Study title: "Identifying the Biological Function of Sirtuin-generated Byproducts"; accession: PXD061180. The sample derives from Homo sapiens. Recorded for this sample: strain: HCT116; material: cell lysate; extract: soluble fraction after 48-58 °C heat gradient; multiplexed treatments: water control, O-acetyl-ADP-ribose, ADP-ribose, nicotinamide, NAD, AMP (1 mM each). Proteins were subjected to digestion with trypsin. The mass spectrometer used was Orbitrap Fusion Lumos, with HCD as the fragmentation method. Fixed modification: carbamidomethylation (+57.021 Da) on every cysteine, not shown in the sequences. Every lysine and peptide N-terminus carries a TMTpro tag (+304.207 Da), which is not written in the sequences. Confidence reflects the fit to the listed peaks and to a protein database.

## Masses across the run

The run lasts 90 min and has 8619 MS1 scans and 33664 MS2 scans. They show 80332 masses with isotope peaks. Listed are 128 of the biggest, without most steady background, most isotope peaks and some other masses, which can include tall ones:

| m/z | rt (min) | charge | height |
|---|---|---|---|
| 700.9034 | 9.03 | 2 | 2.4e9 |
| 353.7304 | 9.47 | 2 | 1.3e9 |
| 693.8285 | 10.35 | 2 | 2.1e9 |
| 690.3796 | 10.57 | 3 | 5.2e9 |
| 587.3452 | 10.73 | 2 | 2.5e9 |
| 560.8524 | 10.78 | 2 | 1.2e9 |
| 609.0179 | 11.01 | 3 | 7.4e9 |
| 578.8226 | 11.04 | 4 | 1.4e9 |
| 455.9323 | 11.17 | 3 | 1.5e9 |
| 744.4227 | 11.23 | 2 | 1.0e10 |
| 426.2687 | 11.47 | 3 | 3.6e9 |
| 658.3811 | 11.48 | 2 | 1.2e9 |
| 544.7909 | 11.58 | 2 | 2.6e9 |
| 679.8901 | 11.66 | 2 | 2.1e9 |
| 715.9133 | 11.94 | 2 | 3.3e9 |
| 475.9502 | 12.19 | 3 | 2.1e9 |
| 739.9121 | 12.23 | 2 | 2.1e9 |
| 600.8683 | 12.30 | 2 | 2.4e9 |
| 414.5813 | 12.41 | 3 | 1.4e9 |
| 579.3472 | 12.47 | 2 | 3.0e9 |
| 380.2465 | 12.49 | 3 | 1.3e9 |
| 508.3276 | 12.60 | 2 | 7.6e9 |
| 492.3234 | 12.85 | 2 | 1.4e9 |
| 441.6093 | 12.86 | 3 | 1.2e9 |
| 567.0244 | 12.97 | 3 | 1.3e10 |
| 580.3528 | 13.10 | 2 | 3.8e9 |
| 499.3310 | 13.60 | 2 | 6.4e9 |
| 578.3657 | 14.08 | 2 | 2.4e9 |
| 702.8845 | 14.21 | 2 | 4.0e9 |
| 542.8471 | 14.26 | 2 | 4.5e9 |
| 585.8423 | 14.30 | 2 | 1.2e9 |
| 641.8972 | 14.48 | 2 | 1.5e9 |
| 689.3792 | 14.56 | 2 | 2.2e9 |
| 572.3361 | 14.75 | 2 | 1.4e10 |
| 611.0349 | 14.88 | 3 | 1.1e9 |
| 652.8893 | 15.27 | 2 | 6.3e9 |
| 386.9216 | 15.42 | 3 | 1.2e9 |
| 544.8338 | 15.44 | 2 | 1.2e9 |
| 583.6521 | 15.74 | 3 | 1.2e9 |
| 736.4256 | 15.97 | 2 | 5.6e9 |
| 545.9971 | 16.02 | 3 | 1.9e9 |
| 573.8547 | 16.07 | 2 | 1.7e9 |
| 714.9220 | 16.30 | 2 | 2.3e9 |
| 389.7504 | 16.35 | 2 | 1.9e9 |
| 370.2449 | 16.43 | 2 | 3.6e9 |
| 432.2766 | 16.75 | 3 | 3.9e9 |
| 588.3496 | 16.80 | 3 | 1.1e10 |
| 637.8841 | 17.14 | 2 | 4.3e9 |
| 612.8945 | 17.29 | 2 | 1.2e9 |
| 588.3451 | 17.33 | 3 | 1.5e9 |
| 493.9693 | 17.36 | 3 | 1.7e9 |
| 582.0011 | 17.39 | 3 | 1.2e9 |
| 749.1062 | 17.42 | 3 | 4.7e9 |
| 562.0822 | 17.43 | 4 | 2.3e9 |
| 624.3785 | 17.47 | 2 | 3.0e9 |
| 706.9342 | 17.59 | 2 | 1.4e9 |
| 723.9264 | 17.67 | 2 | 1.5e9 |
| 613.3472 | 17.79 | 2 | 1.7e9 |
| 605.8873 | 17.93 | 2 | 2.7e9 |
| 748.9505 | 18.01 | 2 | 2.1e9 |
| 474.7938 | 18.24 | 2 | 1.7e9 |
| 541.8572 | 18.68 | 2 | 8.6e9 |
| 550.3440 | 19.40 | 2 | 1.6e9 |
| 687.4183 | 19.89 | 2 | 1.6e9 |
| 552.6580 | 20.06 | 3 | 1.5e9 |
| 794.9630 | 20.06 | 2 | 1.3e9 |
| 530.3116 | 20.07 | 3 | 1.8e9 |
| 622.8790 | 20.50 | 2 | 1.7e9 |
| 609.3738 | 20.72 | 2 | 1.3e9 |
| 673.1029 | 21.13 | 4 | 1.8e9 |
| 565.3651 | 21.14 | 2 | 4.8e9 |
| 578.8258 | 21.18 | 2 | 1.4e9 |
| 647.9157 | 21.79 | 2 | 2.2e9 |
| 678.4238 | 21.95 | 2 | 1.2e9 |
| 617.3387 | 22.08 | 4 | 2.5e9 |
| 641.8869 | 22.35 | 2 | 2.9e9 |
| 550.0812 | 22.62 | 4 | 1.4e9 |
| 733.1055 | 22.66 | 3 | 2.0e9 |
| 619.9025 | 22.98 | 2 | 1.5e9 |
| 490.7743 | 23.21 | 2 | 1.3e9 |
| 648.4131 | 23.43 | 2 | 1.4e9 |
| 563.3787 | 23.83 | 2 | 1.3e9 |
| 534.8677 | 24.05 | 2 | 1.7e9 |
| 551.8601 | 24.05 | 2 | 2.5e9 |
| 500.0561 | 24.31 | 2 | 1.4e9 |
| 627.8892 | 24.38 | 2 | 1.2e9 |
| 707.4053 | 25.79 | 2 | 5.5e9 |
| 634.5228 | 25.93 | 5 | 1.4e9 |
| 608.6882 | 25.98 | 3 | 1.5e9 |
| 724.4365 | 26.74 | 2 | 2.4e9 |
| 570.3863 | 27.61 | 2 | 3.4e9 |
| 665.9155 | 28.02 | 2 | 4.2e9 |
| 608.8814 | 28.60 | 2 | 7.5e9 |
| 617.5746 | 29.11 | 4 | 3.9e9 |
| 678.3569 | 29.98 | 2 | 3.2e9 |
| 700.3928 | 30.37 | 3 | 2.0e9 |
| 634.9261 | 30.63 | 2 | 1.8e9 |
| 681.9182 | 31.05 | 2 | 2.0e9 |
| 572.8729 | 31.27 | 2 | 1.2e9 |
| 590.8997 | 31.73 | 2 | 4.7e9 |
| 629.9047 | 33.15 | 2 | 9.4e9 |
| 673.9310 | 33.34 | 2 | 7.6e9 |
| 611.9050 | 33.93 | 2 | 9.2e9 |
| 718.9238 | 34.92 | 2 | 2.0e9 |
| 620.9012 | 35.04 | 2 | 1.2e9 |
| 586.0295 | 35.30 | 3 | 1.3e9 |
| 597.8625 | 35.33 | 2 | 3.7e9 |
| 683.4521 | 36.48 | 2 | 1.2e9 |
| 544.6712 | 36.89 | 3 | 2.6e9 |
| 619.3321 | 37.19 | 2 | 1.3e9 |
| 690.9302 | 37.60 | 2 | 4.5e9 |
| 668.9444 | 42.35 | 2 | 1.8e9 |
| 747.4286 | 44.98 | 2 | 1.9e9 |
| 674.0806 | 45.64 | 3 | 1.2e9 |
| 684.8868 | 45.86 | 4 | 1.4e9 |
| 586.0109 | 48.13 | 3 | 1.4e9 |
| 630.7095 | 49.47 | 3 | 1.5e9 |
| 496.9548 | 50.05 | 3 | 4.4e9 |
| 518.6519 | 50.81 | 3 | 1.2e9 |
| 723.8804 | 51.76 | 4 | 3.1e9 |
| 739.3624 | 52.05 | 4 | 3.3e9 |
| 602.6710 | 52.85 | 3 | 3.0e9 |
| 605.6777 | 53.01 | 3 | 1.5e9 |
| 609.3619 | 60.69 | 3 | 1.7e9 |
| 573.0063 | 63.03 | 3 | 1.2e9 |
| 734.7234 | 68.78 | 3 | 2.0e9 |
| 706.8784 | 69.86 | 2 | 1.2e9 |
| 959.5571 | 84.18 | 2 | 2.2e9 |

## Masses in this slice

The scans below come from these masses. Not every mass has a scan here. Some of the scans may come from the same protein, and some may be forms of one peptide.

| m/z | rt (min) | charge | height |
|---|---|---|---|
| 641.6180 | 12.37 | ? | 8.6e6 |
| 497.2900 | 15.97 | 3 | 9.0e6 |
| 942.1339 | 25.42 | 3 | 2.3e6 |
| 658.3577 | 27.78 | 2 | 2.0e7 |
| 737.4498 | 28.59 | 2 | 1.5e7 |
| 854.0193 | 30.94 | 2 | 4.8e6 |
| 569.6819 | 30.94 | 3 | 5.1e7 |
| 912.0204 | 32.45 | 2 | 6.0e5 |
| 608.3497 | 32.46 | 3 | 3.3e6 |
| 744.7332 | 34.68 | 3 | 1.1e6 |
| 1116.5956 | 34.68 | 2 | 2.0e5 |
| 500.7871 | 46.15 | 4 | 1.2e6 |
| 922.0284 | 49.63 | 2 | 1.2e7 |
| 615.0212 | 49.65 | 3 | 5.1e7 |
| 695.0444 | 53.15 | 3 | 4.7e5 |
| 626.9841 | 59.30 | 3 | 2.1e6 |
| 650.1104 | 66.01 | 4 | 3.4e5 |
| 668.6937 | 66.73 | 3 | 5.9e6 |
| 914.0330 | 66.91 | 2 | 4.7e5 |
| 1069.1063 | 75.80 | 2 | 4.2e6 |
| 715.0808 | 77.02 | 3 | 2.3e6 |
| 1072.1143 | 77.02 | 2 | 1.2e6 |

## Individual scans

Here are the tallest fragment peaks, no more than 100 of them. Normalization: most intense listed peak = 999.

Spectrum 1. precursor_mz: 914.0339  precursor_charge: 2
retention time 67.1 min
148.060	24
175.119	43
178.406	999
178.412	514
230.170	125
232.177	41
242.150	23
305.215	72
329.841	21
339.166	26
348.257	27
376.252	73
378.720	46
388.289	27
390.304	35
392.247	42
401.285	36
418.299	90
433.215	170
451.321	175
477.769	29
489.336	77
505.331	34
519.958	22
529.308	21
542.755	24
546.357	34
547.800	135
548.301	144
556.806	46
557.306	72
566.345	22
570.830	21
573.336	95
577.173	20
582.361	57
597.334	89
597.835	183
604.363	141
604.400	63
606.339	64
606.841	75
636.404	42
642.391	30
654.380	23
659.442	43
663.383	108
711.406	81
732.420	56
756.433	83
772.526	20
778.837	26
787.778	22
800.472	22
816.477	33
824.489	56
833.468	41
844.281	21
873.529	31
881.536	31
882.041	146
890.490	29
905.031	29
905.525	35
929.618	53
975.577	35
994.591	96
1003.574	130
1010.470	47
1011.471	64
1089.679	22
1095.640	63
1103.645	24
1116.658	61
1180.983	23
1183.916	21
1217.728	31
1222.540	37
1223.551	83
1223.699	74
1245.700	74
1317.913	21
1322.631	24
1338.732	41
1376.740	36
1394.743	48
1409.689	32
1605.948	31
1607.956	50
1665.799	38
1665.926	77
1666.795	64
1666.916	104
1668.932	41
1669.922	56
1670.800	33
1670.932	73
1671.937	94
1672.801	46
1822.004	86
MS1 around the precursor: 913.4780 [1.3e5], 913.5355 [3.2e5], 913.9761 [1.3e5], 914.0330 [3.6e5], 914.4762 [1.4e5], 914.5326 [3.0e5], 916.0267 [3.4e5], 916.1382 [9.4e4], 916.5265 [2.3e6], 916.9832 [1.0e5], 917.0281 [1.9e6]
Fragment annotation:
- 451.32: y1 +K
- 582.36: y2 +M
- 711.41: y3 +E
- 824.49: y4 +L
- 994.59: y6 +GL
- 1095.64: y7 +T
- 1223.70: y8 +Q
- 1338.73: y9 +D
- 376.25: b1 +A
- 489.34: b2 +L
- 604.36: b3 +D
- 732.42: b4 +Q
- 833.47: b5 +T
- 890.49: b6 +G
- 1003.57: b7 +L
- 1116.66: b8 +L
- 1245.70: b9 +E
- 1376.74: b10 +M
- 348.26: a1
- 975.58: a7
- 905.03: precursor-H2O++
- 905.53: precursor-NH3++
- 305.22: tag ion
Top candidate: ALDQTGLLEMK (99%)
From: Protein transport protein Sec23A (SEC23A, Q15436) (or a close relative)

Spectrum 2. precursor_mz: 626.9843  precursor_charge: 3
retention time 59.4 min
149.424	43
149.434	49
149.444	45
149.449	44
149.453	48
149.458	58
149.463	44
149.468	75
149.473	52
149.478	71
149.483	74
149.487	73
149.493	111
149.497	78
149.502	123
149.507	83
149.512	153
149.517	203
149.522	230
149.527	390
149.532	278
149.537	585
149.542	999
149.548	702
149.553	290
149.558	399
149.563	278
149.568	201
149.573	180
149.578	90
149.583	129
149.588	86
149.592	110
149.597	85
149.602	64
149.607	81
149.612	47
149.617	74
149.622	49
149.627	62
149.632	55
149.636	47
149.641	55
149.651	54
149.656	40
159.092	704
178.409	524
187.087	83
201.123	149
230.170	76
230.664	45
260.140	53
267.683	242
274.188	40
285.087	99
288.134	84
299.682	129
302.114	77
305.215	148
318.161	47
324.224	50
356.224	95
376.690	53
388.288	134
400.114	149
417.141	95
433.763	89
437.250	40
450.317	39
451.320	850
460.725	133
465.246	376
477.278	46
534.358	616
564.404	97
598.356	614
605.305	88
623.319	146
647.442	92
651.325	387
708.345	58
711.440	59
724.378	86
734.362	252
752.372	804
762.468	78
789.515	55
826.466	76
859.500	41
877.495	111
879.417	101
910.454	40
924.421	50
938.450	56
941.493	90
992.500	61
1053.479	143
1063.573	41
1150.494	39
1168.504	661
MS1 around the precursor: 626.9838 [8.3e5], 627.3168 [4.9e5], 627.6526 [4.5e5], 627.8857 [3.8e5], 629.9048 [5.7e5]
Fragment annotation:
- 451.32: y1 +K
- 598.36: y2 +M[Oxidation]
- 299.68: y2++
- 711.44: y3 +I
- 356.22: y3++
- 826.47: y4 +D
- 941.49: y5 +D
- 465.25: b1 +C
- 651.33: b2 +W
- 752.37: b3 +T
- 938.45: b4 +W
- 1053.48: b5 +D
- 1168.50: b6 +D
- 534.36: y2-CH4SO
- 267.68: y2-CH4SO++
- 647.44: y3-CH4SO
- 324.22: y3-CH4SO++
- 762.47: y4-CH4SO
- 877.50: y5-CH4SO
- 1063.57: y6-CH4SO
- 734.36: b3-H2O
- 1150.49: b6-H2O
- 437.25: a1
- 724.38: a3
- 910.45: a4
- 417.14: int WDD
- 159.09: immonium W
- 305.22: tag ion
Top candidate: CWTWDDIM[Oxidation]K (99%)
From: N(6)-adenosine-methyltransferase non-catalytic subunit METTL14 (METTL14, Q9HCE5)

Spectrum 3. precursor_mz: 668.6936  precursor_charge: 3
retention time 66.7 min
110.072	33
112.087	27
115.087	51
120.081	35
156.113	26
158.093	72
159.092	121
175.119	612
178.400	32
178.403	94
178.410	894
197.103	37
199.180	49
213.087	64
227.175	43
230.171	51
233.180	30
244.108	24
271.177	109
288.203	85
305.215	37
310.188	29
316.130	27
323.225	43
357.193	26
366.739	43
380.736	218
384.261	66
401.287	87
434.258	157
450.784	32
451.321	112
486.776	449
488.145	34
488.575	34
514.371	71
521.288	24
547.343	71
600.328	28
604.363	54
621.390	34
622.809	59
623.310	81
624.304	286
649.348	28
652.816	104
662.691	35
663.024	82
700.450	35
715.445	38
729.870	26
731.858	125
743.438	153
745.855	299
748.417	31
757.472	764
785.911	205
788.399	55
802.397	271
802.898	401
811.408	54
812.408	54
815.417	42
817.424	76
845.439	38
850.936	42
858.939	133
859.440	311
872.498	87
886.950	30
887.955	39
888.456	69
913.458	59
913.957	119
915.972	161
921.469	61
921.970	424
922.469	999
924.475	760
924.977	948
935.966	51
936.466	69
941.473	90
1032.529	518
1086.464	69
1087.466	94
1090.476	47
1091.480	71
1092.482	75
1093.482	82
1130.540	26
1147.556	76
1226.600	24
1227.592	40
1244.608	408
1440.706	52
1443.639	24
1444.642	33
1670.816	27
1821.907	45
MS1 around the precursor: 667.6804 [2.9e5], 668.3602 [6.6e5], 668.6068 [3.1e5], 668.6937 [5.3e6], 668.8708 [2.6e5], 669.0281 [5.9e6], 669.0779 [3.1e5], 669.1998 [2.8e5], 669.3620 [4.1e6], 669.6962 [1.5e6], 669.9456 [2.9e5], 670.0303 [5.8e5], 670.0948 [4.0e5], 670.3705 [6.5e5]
Fragment annotation:
- 175.12: y1 +R
- 288.20: y2 +L
- 401.29: y3 +L
- 514.37: y4 +L
- 700.45: y5 +W
- 757.47: y6 +G
- 872.50: y7 +D
- 1032.53: y8 +C
- 1147.56: y9 +D
- 1244.61: y10 +P
- 622.81: y10++
- 785.91: y13++ +LGR
- 434.26: b1 +E
- 547.34: b2 +L
- 604.36: b3 +G
- 380.74: b4++ +R
- 486.78: b6++ +PD
- 624.30: b8++ +CD
- 652.82: b9++ +G
- 745.86: b10++ +W
- 802.40: b11++ +L
- 858.94: b12++ +L
- 158.09: y1-NH3
- 271.18: y2-NH3
- 384.26: y3-NH3
- 1130.54: y9-NH3
- 1226.60: y10-H2O
- 1227.59: y10-NH3
- 1440.71: y12-NH3
- 743.44: b4-NH3
- 662.69: precursor-H2O+++
- 663.02: precursor-NH3+++
- 199.18: int LL-CO
- 213.09: int PD
- 227.18: int LL
- 244.11: int GW
- 357.19: int GWL
- 488.15: int PDCD
- 112.09: immonium R-NH3
- 159.09: immonium W
- 305.22: tag ion
- 623.31: y10++ isotope
- 802.90: b11++ isotope
Top candidate: ELGRPDCDGWLLLR (99%)
From: Connector enhancer of kinase suppressor of ras 1 (CNKSR1, Q969H4)

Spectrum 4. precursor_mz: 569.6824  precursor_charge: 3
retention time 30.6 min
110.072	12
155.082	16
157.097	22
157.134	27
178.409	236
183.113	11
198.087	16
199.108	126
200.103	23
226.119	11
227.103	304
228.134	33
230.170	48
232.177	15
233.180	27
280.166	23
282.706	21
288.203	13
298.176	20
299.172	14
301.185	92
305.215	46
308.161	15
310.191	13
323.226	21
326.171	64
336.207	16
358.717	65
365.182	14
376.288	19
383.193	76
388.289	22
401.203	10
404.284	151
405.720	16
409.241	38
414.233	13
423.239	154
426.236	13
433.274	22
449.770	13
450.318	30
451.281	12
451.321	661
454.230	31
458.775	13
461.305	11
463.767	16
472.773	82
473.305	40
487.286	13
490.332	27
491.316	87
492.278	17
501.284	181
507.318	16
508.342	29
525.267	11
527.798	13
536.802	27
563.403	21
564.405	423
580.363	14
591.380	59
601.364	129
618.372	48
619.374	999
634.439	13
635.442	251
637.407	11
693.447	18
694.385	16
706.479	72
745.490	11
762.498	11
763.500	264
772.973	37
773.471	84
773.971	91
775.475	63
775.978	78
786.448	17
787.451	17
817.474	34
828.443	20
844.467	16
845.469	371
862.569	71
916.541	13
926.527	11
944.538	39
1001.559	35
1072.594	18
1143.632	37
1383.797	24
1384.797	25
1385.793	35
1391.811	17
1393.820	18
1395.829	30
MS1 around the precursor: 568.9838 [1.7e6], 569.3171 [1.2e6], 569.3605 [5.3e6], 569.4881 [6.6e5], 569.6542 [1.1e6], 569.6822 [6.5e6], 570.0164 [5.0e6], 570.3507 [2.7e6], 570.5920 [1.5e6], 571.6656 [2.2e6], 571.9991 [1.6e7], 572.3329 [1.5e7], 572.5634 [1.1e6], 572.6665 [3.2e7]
Fragment annotation:
- 451.32: y1 +K
- 564.41: y2 +I
- 282.71: y2++
- 635.44: y3 +A
- 706.48: y4 +A
- 763.50: y5 +G
- 862.57: y6 +V
- 404.28: b1 +V
- 491.32: b2 +S
- 619.37: b3 +Q
- 845.47: b5 +PE
- 944.54: b6 +V
- 1001.56: b7 +G
- 1072.59: b8 +A
- 1143.63: b9 +A
- 473.31: b2-H2O
- 601.36: b3-H2O
- 828.44: b5-NH3
- 926.53: b6-H2O
- 376.29: a1
- 591.38: a3
- 817.47: a5
- 916.54: a6
- 157.10: int VG
- 199.11: int PE-CO
- 200.10: int GAA
- 226.12: int QP
- 227.10: int PE
- 228.13: int VGA
- 299.17: int VGAA
- 308.16: int PEV-H2O
- 326.17: int PEV
- 383.19: int PEVG
- 454.23: int QPEV
- 525.27: int PEVGAA
- 305.22: tag ion
Top candidate: VSQPEVGAAIK (99%)
From: Telomeric repeat-binding factor 2-interacting protein 1 (TERF2IP, Q9NYB0)

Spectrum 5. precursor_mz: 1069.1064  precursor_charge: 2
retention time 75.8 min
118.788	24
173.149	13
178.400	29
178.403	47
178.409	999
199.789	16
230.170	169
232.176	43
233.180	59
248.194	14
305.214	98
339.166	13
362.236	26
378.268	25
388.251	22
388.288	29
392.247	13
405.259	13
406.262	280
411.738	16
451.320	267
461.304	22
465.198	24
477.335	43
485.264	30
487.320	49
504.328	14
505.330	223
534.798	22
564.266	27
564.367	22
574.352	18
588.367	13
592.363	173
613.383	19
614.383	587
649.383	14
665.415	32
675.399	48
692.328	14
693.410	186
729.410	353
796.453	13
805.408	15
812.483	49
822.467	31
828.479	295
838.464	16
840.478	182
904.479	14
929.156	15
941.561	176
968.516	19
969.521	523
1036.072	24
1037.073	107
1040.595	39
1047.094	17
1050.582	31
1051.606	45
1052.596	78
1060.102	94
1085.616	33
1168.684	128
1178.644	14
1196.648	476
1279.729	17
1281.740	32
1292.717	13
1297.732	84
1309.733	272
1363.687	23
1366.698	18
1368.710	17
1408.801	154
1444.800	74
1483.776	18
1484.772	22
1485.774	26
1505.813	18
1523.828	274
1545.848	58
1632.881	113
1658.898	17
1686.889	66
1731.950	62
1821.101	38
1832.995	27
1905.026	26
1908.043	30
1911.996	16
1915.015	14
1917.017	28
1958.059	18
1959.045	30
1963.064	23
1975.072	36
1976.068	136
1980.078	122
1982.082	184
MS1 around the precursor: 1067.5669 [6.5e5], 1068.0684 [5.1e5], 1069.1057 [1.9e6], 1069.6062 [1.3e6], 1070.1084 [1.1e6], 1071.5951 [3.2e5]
Fragment annotation:
- 451.32: y1 +K
- 614.38: y2 +Y
- 729.41: y3 +D
- 828.48: y4 +V
- 941.56: y5 +I
- 1168.68: y7 +VQ
- 1297.73: y8 +E
- 1444.80: y9 +F
- 1545.85: y10 +T
- 1632.88: y11 +S
- 1731.95: y12 +V
- 406.26: b1 +T
- 505.33: b2 +V
- 592.36: b3 +S
- 693.41: b4 +T
- 840.48: b5 +F
- 969.52: b6 +E
- 1196.65: b8 +VQ
- 1309.73: b9 +I
- 1408.80: b10 +V
- 1523.83: b11 +D
- 1686.89: b12 +Y
- 1051.61: y6-H2O
- 1052.60: y6-NH3
- 1279.73: y8-H2O
- 487.32: b2-H2O
- 574.35: b3-H2O
- 675.40: b4-H2O
- 822.47: b5-H2O
- 1050.58: b7-H2O
- 1178.64: b8-H2O
- 1292.72: b9-NH3
- 1505.81: b11-H2O
- 378.27: a1
- 477.34: a2
- 564.37: a3
- 665.42: a4
- 812.48: a5
- 1281.74: a9
- 1658.90: a12
- 1060.10: precursor-H2O++
- 465.20: int STFE
- 305.21: tag ion
Top candidate: TVSTFEVQIVDYK (99%)
From: EGF domain-specific O-linked N-acetylglucosamine transferase (EOGT, Q5NDL2)

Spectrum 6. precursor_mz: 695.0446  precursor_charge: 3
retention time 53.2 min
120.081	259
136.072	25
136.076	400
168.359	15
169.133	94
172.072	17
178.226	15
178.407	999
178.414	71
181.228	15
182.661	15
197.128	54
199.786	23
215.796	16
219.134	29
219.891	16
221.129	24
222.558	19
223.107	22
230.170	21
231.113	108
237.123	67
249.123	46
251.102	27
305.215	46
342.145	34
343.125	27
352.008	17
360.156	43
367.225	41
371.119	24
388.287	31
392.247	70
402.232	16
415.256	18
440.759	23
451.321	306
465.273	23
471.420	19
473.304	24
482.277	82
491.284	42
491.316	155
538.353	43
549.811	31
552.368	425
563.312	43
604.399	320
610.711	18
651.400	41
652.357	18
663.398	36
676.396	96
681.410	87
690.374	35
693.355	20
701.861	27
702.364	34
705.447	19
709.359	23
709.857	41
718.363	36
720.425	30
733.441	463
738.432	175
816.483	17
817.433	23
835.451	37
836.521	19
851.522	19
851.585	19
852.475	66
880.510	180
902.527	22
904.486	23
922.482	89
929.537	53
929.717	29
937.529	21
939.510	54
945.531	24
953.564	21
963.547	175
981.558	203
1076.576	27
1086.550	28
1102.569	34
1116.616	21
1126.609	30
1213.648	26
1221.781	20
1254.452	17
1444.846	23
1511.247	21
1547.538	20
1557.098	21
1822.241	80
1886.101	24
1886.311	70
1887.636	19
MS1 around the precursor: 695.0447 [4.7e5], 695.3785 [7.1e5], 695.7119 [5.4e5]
Fragment annotation:
- 451.32: y1 +K
- 552.37: y2 +T
- 681.41: y3 +E
- 738.43: y4 +G
- 852.48: y5 +N
- 939.51: y6 +S
- 1102.57: y7 +Y
- 392.25: b1 +S
- 491.32: b2 +V
- 604.40: b3 +L
- 733.44: b4 +E
- 880.51: b5 +F
- 981.56: b6 +T
- 663.40: y3-H2O
- 720.43: y4-H2O
- 835.45: y5-NH3
- 922.48: y6-NH3
- 473.30: b2-H2O
- 963.55: b6-H2O
- 1126.61: b7-H2O
- 1213.65: b8-H2O
- 705.45: a4
- 953.56: a6
- 172.07: int NG
- 221.13: int FT-CO
- 223.11: int YS-CO
- 231.11: int FT-H2O
- 249.12: int FT
- 251.10: int YS
- 120.08: immonium F
- 136.08: immonium Y
- 305.22: tag ion
Top candidate: SVLEFTYSNGETK (99%)
From: Oxysterol-binding protein-related protein 11 (OSBPL11, Q9BXB4)

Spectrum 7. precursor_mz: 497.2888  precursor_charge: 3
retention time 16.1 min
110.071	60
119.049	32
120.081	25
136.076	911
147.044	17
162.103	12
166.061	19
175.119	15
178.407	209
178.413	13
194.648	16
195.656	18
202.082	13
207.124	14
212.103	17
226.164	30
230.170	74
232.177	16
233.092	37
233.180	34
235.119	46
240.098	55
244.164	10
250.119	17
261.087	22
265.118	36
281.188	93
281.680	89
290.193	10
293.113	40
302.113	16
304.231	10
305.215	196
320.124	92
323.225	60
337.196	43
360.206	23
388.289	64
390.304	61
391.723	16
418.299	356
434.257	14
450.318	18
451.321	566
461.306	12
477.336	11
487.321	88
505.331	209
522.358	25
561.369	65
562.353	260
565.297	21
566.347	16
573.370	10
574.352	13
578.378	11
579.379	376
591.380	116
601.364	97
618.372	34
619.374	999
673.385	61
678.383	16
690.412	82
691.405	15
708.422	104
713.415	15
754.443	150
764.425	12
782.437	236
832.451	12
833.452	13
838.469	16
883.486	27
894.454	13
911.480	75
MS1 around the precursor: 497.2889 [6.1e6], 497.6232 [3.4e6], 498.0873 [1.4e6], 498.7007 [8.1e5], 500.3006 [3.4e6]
Fragment annotation:
- 451.32: y1 +K
- 226.16: y1++
- 579.38: y2 +Q
- 290.19: y2++
- 708.42: y3 +E
- 418.30: b1 +L
- 505.33: b2 +S
- 619.37: b3 +N
- 782.44: b4 +Y
- 911.48: b5 +E
- 561.37: y2-H2O
- 562.35: y2-NH3
- 281.68: y2-NH3++
- 690.41: y3-H2O
- 487.32: b2-H2O
- 601.36: b3-H2O
- 764.43: b4-H2O
- 894.45: b5-NH3
- 390.30: a1
- 477.34: a2
- 591.38: a3
- 754.44: a4
- 883.49: a5
- 202.08: int SN
- 265.12: int YE-CO
- 293.11: int YE
- 136.08: immonium Y
- 305.22: tag ion
Top candidate: LSNYEQK (98%)
From: Transport and Golgi organization protein 1 homolog (MIA3, Q5JRA6)

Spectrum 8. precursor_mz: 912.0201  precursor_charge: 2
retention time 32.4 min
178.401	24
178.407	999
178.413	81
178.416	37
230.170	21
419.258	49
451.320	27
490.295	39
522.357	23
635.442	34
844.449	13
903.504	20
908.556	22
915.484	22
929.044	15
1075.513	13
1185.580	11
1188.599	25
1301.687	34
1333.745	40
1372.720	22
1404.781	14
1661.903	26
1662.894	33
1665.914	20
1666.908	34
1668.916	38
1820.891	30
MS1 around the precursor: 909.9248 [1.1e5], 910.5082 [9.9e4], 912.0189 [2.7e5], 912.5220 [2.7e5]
Fragment annotation:
- 451.32: y1 +K
- 522.36: y2 +A
- 635.44: y3 +L
- 908.56: y5 +CL
- 1333.75: y9
- 1404.78: y10 +A
- 419.26: b1 +N
- 490.30: b2 +A
- 844.45: b5 +PEQ
- 915.48: b6 +A
- 1075.51: b7 +C
- 1188.60: b8 +L
- 1301.69: b9 +L
- 1372.72: b10 +A
- 903.50: precursor-NH3++
Top candidate: NAPEQACLLAK (99%)
From: 14-3-3 protein eta (YWHAH, Q04917)

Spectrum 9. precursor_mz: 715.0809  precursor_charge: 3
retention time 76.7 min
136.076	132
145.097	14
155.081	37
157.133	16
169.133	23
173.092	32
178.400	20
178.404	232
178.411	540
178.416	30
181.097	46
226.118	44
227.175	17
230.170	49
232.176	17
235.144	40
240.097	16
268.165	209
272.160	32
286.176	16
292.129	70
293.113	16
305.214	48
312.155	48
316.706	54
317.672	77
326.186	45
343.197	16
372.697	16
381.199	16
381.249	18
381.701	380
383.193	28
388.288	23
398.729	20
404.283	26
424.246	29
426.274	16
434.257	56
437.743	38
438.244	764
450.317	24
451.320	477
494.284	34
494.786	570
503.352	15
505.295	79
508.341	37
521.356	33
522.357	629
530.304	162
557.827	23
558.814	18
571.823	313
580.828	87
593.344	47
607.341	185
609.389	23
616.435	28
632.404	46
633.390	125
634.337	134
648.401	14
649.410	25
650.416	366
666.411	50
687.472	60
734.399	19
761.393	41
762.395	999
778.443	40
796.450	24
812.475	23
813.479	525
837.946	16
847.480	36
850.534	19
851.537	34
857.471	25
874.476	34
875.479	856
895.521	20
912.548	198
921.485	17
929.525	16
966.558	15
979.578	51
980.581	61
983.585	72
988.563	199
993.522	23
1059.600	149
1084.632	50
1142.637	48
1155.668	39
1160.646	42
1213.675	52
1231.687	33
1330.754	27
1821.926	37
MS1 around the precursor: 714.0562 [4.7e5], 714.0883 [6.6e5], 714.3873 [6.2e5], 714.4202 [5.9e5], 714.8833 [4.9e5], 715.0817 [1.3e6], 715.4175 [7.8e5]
Fragment annotation:
- 451.32: y1 +K
- 522.36: y2 +A
- 650.42: y3 +Q
- 813.48: y4 +Y
- 912.55: y5 +V
- 983.59: y6 +A
- 1084.63: y7 +T
- 1155.67: y8 +A
- 434.26: b1 +E
- 505.30: b2 +A
- 634.34: b3 +E
- 762.40: b4 +Q
- 875.48: b5 +I
- 988.56: b6 +L
- 1059.60: b7 +A
- 1160.65: b8 +T
- 1231.69: b9 +A
- 1330.75: b10 +V
- 632.40: y3-H2O
- 633.39: y3-NH3
- 796.45: y4-NH3
- 398.73: y4-NH3++
- 895.52: y5-NH3
- 966.56: y6-NH3
- 857.47: b5-H2O
- 1142.64: b8-H2O
- 1213.68: b9-H2O
- 734.40: a4
- 847.48: a5
- 145.10: int AT-CO
- 155.08: int AT-H2O
- 173.09: int AT
- 227.18: int IL
- 268.17: int LAT-H2O
- 272.16: int TAV
- 286.18: int LAT
- 292.13: int YQ
- 343.20: int ATAV
- 426.27: int QILA
- 136.08: immonium Y
- 305.21: tag ion
Top candidate: EAEQILATAVYQAK (99%)
From: Mediator of RNA polymerase II transcription subunit 4 (MED4, Q9NPJ6)

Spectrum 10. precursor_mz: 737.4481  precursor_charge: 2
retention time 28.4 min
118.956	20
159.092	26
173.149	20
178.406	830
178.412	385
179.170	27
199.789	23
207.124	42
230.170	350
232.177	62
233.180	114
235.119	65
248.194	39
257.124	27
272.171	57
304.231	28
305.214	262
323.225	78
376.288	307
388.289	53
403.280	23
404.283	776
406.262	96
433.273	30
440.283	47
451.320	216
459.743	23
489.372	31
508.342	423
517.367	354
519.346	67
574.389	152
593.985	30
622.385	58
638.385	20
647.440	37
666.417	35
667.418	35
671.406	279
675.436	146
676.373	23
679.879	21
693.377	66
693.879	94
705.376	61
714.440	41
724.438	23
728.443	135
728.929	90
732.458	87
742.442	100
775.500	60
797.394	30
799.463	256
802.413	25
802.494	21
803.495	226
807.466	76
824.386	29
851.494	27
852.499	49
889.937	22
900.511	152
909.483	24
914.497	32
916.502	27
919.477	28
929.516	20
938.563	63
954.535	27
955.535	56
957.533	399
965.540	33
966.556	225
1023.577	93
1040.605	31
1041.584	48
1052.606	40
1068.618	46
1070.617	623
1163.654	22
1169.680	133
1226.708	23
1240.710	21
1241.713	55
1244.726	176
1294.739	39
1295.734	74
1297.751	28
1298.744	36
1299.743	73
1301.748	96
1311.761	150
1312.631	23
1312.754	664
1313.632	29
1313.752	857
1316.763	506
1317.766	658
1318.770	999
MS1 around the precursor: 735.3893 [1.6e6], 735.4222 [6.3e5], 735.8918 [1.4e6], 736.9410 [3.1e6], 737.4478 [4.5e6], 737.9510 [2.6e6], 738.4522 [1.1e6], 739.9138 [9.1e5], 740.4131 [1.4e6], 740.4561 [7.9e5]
Fragment annotation:
- 451.32: y1 +K
- 508.34: y2 +G
- 671.41: y3 +Y
- 742.44: y4 +A
- 799.46: y5 +G
- 900.51: y6 +T
- 957.53: y7 +G
- 1070.62: y8 +L
- 404.28: b1 +V
- 517.37: b2 +L
- 574.39: b3 +G
- 675.44: b4 +T
- 732.46: b5 +G
- 803.50: b6 +A
- 966.56: b7 +Y
- 1023.58: b8 +G
- 1052.61: y8-H2O
- 714.44: b5-H2O
- 376.29: a1
- 489.37: a2
- 647.44: a4
- 775.50: a6
- 938.56: a7
- 728.44: precursor-H2O++
- 305.21: tag ion
Top candidate: VLGTGAYGK (99%)
From: Ribosomal protein S6 kinase alpha-4 (RPS6KA4, O75676) (or a close relative)
Apparently also in the isolation window: TLFGQNGK (2+), giving b2 519.35, y3 622.39, b3 666.42, y5 807.47, b5 851.49, y6 954.54, b6 965.54

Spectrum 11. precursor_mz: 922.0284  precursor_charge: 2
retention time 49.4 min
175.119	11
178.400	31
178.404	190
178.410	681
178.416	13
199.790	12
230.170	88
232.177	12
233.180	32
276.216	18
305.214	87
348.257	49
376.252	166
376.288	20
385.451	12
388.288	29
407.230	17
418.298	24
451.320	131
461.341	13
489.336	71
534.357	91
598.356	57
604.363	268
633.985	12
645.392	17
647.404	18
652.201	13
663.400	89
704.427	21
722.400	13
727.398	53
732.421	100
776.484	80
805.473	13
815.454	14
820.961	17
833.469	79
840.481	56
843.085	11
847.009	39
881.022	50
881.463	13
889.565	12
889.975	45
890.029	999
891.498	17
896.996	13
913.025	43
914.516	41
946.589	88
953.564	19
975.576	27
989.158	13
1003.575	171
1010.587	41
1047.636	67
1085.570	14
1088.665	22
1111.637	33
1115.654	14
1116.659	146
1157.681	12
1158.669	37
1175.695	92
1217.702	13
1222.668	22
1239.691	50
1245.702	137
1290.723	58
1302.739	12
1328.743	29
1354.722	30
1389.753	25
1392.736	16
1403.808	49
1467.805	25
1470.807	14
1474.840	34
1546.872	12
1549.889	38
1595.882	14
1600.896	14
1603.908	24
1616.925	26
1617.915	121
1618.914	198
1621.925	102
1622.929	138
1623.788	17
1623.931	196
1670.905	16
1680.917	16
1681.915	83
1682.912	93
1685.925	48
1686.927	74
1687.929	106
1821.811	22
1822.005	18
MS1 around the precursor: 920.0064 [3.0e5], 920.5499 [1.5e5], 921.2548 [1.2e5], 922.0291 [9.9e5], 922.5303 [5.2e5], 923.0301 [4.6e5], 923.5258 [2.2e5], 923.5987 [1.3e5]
Against scan 1, the neutral mass is about 15.99 Da heavier. The peaks in common include that scan's b2, b3, b4, b5, b7, b8, b9 and y1. Shifted by that mass: scan 1's b10 to 1392.74, y2 to 598.36, y3 to 727.40, y4 to 840.48, y6 to 1010.59.
Fragment annotation:
- 451.32: y1 +K
- 598.36: y2 +M[Oxidation]
- 727.40: y3 +E
- 840.48: y4 +L
- 953.56: y5 +L
- 1010.59: y6 +G
- 1111.64: y7 +T
- 1239.69: y8 +Q
- 1354.72: y9 +D
- 1467.81: y10 +L
- 376.25: b1 +A
- 489.34: b2 +L
- 604.36: b3 +D
- 732.42: b4 +Q
- 833.47: b5 +T
- 1003.58: b7 +GL
- 1116.66: b8 +L
- 1245.70: b9 +E
- 1392.74: b10 +M[Oxidation]
- 534.36: y2-CH4SO
- 663.40: y3-CH4SO
- 776.48: y4-CH4SO
- 889.57: y5-CH4SO
- 946.59: y6-CH4SO
- 1047.64: y7-CH4SO
- 1175.70: y8-CH4SO
- 1222.67: y8-NH3
- 1290.72: y9-CH4SO
- 1403.81: y10-CH4SO
- 815.45: b5-H2O
- 1328.74: b10-CH4SO
- 348.26: a1
- 461.34: a2
- 704.43: a4
- 805.47: a5
- 975.58: a7
- 1088.67: a8
- 1217.70: a9
- 890.03: precursor-CH4SO++
- 913.03: precursor-H2O++
- 305.21: tag ion
Top candidate: ALDQTGLLEM[Oxidation]K (99%)
From: Protein transport protein Sec23A (SEC23A, Q15436) (or a close relative)

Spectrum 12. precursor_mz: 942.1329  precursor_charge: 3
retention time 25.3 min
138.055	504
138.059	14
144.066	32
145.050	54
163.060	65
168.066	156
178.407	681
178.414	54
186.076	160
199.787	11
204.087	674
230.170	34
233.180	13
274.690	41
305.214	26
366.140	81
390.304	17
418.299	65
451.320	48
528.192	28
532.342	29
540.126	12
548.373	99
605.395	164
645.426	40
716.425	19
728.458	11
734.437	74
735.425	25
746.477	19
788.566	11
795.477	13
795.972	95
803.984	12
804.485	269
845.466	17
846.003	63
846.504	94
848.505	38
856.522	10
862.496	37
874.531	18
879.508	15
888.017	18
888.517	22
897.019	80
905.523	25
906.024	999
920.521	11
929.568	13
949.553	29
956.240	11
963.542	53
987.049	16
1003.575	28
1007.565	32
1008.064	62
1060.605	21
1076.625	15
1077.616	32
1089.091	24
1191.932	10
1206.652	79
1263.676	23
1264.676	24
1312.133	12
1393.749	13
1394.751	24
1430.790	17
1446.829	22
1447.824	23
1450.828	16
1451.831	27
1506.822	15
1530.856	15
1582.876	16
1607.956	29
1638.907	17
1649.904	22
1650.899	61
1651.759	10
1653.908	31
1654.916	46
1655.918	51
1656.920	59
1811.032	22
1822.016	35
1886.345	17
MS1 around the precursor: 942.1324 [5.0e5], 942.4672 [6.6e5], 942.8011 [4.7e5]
Fragment annotation:
- 451.32: y1 +K
- 548.37: y2 +P
- 274.69: y2++
- 605.40: y3 +G
- 734.44: y4 +E
- 862.50: y5 +Q
- 963.54: y6 +T
- 1076.63: y7 +I
- 418.30: b1 +L
- 532.34: b2 +N
- 645.43: b3 +I
- 746.48: b4 +T
- 874.53: b5 +Q
- 1003.58: b6 +E
- 1060.61: b7 +G
- 716.43: y4-H2O
- 845.47: y5-NH3
- 728.46: b4-H2O
- 856.52: b5-H2O
- 390.30: a1
- 138.06: oxonium HexNAc fragment
- 144.07: oxonium HexNAc fragment
- 168.07: oxonium HexNAc-2H2O
- 186.08: oxonium HexNAc-H2O
- 204.09: oxonium HexNAc
- 366.14: oxonium HexHexNAc
- 528.19: oxonium Hex2HexNAc
- 804.49: Y0++
- 906.02: Y1++
- 1007.57: Y2++
- 1607.96: Y0
- 1811.03: Y1
- 305.21: tag ion
- 1008.06: Y2++ isotope
Top candidate: LN[Glycan:HexNAc2Hex5]ITQEGPK (90%)
From: EGF domain-specific O-linked N-acetylglucosamine transferase (EOGT, Q5NDL2)

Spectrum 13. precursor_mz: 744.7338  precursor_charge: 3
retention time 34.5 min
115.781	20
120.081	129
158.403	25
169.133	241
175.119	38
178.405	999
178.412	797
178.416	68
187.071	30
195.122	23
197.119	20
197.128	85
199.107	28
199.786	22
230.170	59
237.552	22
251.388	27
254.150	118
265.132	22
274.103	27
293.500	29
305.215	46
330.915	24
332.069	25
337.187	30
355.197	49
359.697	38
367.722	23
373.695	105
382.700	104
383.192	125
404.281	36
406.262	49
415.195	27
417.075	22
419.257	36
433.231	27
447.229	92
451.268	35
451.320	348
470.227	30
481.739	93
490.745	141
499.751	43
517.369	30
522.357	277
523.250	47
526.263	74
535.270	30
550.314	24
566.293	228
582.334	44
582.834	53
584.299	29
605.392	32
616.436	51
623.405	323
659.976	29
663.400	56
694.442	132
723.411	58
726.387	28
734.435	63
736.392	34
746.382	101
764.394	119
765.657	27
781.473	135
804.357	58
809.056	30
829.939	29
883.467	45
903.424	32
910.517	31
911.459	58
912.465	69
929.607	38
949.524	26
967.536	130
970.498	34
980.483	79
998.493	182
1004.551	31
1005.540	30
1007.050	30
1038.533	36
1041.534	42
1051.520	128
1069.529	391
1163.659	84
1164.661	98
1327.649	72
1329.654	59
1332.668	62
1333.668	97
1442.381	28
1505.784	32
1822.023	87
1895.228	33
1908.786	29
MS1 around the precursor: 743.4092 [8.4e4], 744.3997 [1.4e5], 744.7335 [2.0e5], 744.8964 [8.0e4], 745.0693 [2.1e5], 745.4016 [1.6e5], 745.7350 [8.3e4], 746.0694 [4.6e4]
Fragment annotation:
- 451.32: y1 +K
- 522.36: y2 +A
- 623.41: y3 +T
- 694.44: y4 +A
- 781.47: y5 +S
- 910.52: y6 +E
- 967.54: y7 +G
- 1163.66: y9 +PV
- 582.33: y9++
- 406.26: b1 +T
- 566.29: b2 +C
- 764.39: b4 +PT
- 911.46: b5 +F
- 998.49: b6 +S
- 1069.53: b7 +A
- 605.39: y3-H2O
- 949.52: y7-H2O
- 726.39: y12-NH3++
- 746.38: b4-H2O
- 980.48: b6-H2O
- 1051.52: b7-H2O
- 883.47: a5
- 970.50: a6
- 1041.53: a7
- 254.15: int PVG
- 274.10: int GES
- 355.20: int SAPV
- 383.19: int PVGE
- 470.23: int PVGES
- 120.08: immonium F
- 305.22: tag ion
- 582.83: y9++ isotope
- 1164.66: y9 isotope
Top candidate: TCPTFSAPVGESATAK (99%)
From: Fidgetin-like protein 1 (FIGNL1, Q6PIW4)

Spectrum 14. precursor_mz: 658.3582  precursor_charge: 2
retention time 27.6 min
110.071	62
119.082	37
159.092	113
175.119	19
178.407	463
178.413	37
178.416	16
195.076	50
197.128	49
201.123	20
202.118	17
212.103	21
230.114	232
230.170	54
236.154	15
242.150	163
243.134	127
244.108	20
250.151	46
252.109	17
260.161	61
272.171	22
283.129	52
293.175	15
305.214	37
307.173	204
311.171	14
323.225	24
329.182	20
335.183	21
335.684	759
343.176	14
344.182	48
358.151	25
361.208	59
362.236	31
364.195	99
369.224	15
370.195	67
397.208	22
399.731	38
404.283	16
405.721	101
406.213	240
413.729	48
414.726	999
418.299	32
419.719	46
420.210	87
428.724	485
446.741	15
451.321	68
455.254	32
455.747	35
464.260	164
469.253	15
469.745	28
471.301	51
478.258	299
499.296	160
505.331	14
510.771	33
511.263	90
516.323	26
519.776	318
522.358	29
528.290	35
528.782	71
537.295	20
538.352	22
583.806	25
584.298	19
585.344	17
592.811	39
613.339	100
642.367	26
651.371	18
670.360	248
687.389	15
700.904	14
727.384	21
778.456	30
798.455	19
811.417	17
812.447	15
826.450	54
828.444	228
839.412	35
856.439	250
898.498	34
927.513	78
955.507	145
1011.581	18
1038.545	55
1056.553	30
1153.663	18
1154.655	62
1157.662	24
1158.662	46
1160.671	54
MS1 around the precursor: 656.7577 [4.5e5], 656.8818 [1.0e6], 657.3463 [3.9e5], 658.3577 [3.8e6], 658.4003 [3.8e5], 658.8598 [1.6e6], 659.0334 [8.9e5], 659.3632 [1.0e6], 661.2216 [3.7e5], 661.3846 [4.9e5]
Fragment annotation:
- 260.16: y2 +QI
- 361.21: y3 +T
- 362.24: b1 +G
- 499.30: b2 +H
- 613.34: b3 +N
- 670.36: b4 +G
- 335.68: b4++
- 856.44: b5 +W
- 428.72: b5++
- 955.51: b6 +V
- 478.26: b6++
- 1056.55: b7 +T
- 528.78: b7++
- 592.81: b8++ +Q
- 242.15: y2-H2O
- 243.13: y2-NH3
- 344.18: y3-NH3
- 839.41: b5-NH3
- 419.72: b5-H2O++
- 420.21: b5-NH3++
- 469.25: b6-H2O++
- 469.75: b6-NH3++
- 1038.55: b7-H2O
- 519.78: b7-H2O++
- 583.81: b8-H2O++
- 584.30: b8-NH3++
- 471.30: a2
- 585.34: a3
- 642.37: a4
- 828.44: a5
- 927.51: a6
- 201.12: int VT
- 202.12: int TQ-CO
- 212.10: int TQ-H2O
- 230.11: int TQ
- 244.11: int GW
- 252.11: int HN
- 311.17: int VTQ-H2O
- 329.18: int VTQ
- 343.18: int GWV
- 358.15: int NGW
- 110.07: immonium H
- 159.09: immonium W
- 305.21: tag ion
Top candidate: GHNGWVTQI (99%)
From: Small ribosomal subunit protein RACK1 (RACK1, P63244)

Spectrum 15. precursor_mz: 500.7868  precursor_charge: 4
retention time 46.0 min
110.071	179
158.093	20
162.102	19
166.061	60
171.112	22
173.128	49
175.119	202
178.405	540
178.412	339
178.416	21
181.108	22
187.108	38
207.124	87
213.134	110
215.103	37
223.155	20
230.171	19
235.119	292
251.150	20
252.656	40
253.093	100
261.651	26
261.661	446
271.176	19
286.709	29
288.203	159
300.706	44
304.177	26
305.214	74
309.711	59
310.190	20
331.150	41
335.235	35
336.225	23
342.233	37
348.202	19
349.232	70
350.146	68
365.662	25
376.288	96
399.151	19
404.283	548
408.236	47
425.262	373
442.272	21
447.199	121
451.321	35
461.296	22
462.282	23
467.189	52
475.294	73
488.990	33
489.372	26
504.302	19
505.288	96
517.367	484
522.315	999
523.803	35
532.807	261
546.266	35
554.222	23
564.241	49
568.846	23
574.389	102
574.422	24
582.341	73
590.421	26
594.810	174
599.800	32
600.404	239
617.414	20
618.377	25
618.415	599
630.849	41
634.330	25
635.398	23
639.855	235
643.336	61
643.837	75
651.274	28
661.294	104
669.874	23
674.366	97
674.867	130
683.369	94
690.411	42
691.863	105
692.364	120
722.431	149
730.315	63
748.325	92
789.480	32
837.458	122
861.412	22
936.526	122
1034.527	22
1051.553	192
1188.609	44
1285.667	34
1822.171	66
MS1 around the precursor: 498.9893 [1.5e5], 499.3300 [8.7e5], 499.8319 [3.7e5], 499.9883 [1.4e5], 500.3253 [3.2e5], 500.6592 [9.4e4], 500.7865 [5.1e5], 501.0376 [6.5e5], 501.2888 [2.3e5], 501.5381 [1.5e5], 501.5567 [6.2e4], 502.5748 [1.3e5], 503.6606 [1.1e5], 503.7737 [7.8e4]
Fragment annotation:
- 175.12: y1 +R
- 288.20: y2 +L
- 425.26: y3 +H
- 213.13: y3++
- 522.32: y4 +P
- 261.66: y4++
- 635.40: y5 +L
- 722.43: y6 +S
- 837.46: y7 +D
- 936.53: y8 +V
- 1051.55: y9 +D
- 1188.61: y10 +H
- 594.81: y10++
- 1285.67: y11 +P
- 643.34: y11++
- 691.86: y12++ +P
- 404.28: b1 +V
- 517.37: b2 +L
- 618.42: b3 +T
- 475.29: b6++ +PPH
- 532.81: b7++ +D
- 582.34: b8++ +V
- 639.86: b9++ +D
- 683.37: b10++ +S
- 158.09: y1-NH3
- 271.18: y2-NH3
- 408.24: y3-NH3
- 504.30: y4-H2O
- 505.29: y4-NH3
- 618.38: y5-NH3
- 1034.53: y9-NH3
- 634.33: y11-H2O++
- 600.40: b3-H2O
- 523.80: b7-H2O++
- 630.85: b9-H2O++
- 674.37: b10-H2O++
- 376.29: a1
- 489.37: a2
- 590.42: a3
- 187.11: int DV-CO
- 207.12: int PH-CO
- 215.10: int DV
- 223.16: int HL-CO
- 235.12: int PH
- 251.15: int HL
- 253.09: int HD
- 348.20: int LPH
- 350.15: int PHD
- 447.20: int PPHD
- 467.19: int HDVD
- 546.27: int PPHDV
- 564.24: int PHDVD
- 651.27: int PHDVDS
- 661.29: int PPHDVD
- 110.07: immonium H
- 305.21: tag ion
- 643.84: y11++ isotope
- 674.87: b10-H2O++ isotope
- 692.36: y12++ isotope
Top candidate: VLTPPHDVDSLPHLR (99%)
From: Calmodulin-regulated spectrin-associated protein 3 (CAMSAP3, Q9P1Y5)

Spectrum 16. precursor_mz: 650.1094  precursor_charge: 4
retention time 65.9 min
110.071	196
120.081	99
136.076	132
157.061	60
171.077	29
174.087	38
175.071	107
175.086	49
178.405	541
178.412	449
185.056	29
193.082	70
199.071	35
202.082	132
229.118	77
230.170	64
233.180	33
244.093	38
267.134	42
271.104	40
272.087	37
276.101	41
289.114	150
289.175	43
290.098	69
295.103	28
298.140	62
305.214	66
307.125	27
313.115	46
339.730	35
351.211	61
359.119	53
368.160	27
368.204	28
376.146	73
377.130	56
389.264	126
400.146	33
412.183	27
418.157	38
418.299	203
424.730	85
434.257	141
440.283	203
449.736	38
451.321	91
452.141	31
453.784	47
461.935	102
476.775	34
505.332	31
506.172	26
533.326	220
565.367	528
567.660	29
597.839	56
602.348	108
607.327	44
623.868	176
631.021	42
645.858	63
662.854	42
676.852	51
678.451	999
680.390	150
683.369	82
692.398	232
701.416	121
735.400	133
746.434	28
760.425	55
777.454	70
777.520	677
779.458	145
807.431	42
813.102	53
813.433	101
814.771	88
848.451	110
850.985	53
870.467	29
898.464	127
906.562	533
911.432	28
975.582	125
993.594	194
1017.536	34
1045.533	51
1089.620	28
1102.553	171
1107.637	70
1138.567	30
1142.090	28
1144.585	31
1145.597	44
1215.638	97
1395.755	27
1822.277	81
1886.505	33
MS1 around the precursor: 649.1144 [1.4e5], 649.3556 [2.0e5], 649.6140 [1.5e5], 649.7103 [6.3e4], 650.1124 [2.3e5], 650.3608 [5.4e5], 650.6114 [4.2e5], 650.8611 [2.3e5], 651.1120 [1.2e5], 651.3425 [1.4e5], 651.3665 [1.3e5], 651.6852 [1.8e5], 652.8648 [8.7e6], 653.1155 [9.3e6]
Fragment annotation: none
Top candidate: not identified

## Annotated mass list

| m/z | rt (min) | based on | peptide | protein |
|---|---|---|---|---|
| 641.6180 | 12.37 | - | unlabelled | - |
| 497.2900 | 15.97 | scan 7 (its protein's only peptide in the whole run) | LSNYEQK | MIA3 (rests on one peptide) |
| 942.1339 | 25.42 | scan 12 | LN[Glycan:HexNAc2Hex5]ITQEGPK | EOGT |
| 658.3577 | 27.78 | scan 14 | GHNGWVTQI | RACK1 |
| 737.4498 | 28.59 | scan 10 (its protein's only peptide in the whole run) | VLGTGAYGK | RPS6KA4 (or a close relative) (rests on one peptide) |
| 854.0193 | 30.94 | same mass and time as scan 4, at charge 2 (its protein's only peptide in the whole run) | VSQPEVGAAIK | TERF2IP (rests on one peptide) |
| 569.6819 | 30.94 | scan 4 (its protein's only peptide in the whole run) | VSQPEVGAAIK | TERF2IP (rests on one peptide) |
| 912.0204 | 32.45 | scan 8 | NAPEQACLLAK | YWHAH |
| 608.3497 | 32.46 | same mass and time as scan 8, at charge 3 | NAPEQACLLAK | YWHAH |
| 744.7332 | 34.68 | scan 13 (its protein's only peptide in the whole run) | TCPTFSAPVGESATAK | FIGNL1 (rests on one peptide) |
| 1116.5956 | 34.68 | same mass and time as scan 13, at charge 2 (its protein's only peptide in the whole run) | TCPTFSAPVGESATAK | FIGNL1 (rests on one peptide) |
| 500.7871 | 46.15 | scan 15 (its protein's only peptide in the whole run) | VLTPPHDVDSLPHLR | CAMSAP3 (rests on one peptide) |
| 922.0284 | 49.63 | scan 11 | ALDQTGLLEM[Oxidation]K | SEC23A (or a close relative) |
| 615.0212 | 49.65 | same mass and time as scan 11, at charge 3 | ALDQTGLLEM[Oxidation]K | SEC23A (or a close relative) |
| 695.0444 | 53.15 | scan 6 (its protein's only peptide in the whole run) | SVLEFTYSNGETK | OSBPL11 (rests on one peptide) |
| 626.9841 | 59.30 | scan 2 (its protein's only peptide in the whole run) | CWTWDDIM[Oxidation]K | METTL14 (rests on one peptide) |
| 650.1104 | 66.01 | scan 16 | unlabelled | - |
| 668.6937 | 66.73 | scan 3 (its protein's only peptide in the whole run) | ELGRPDCDGWLLLR | CNKSR1 (rests on one peptide) |
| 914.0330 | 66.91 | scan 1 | ALDQTGLLEMK | SEC23A (or a close relative) |
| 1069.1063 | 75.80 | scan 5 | TVSTFEVQIVDYK | EOGT |
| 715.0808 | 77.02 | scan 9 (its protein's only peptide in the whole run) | EAEQILATAVYQAK | MED4 (rests on one peptide) |
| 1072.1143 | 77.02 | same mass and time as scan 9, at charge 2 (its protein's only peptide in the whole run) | EAEQILATAVYQAK | MED4 (rests on one peptide) |

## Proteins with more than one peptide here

- Scans 5 and 12: 2 peptides of EGF domain-specific O-linked N-acetylglucosamine transferase (EOGT, Q5NDL2). These scans cover residues 353-361 and 391-403 of its 527 residues.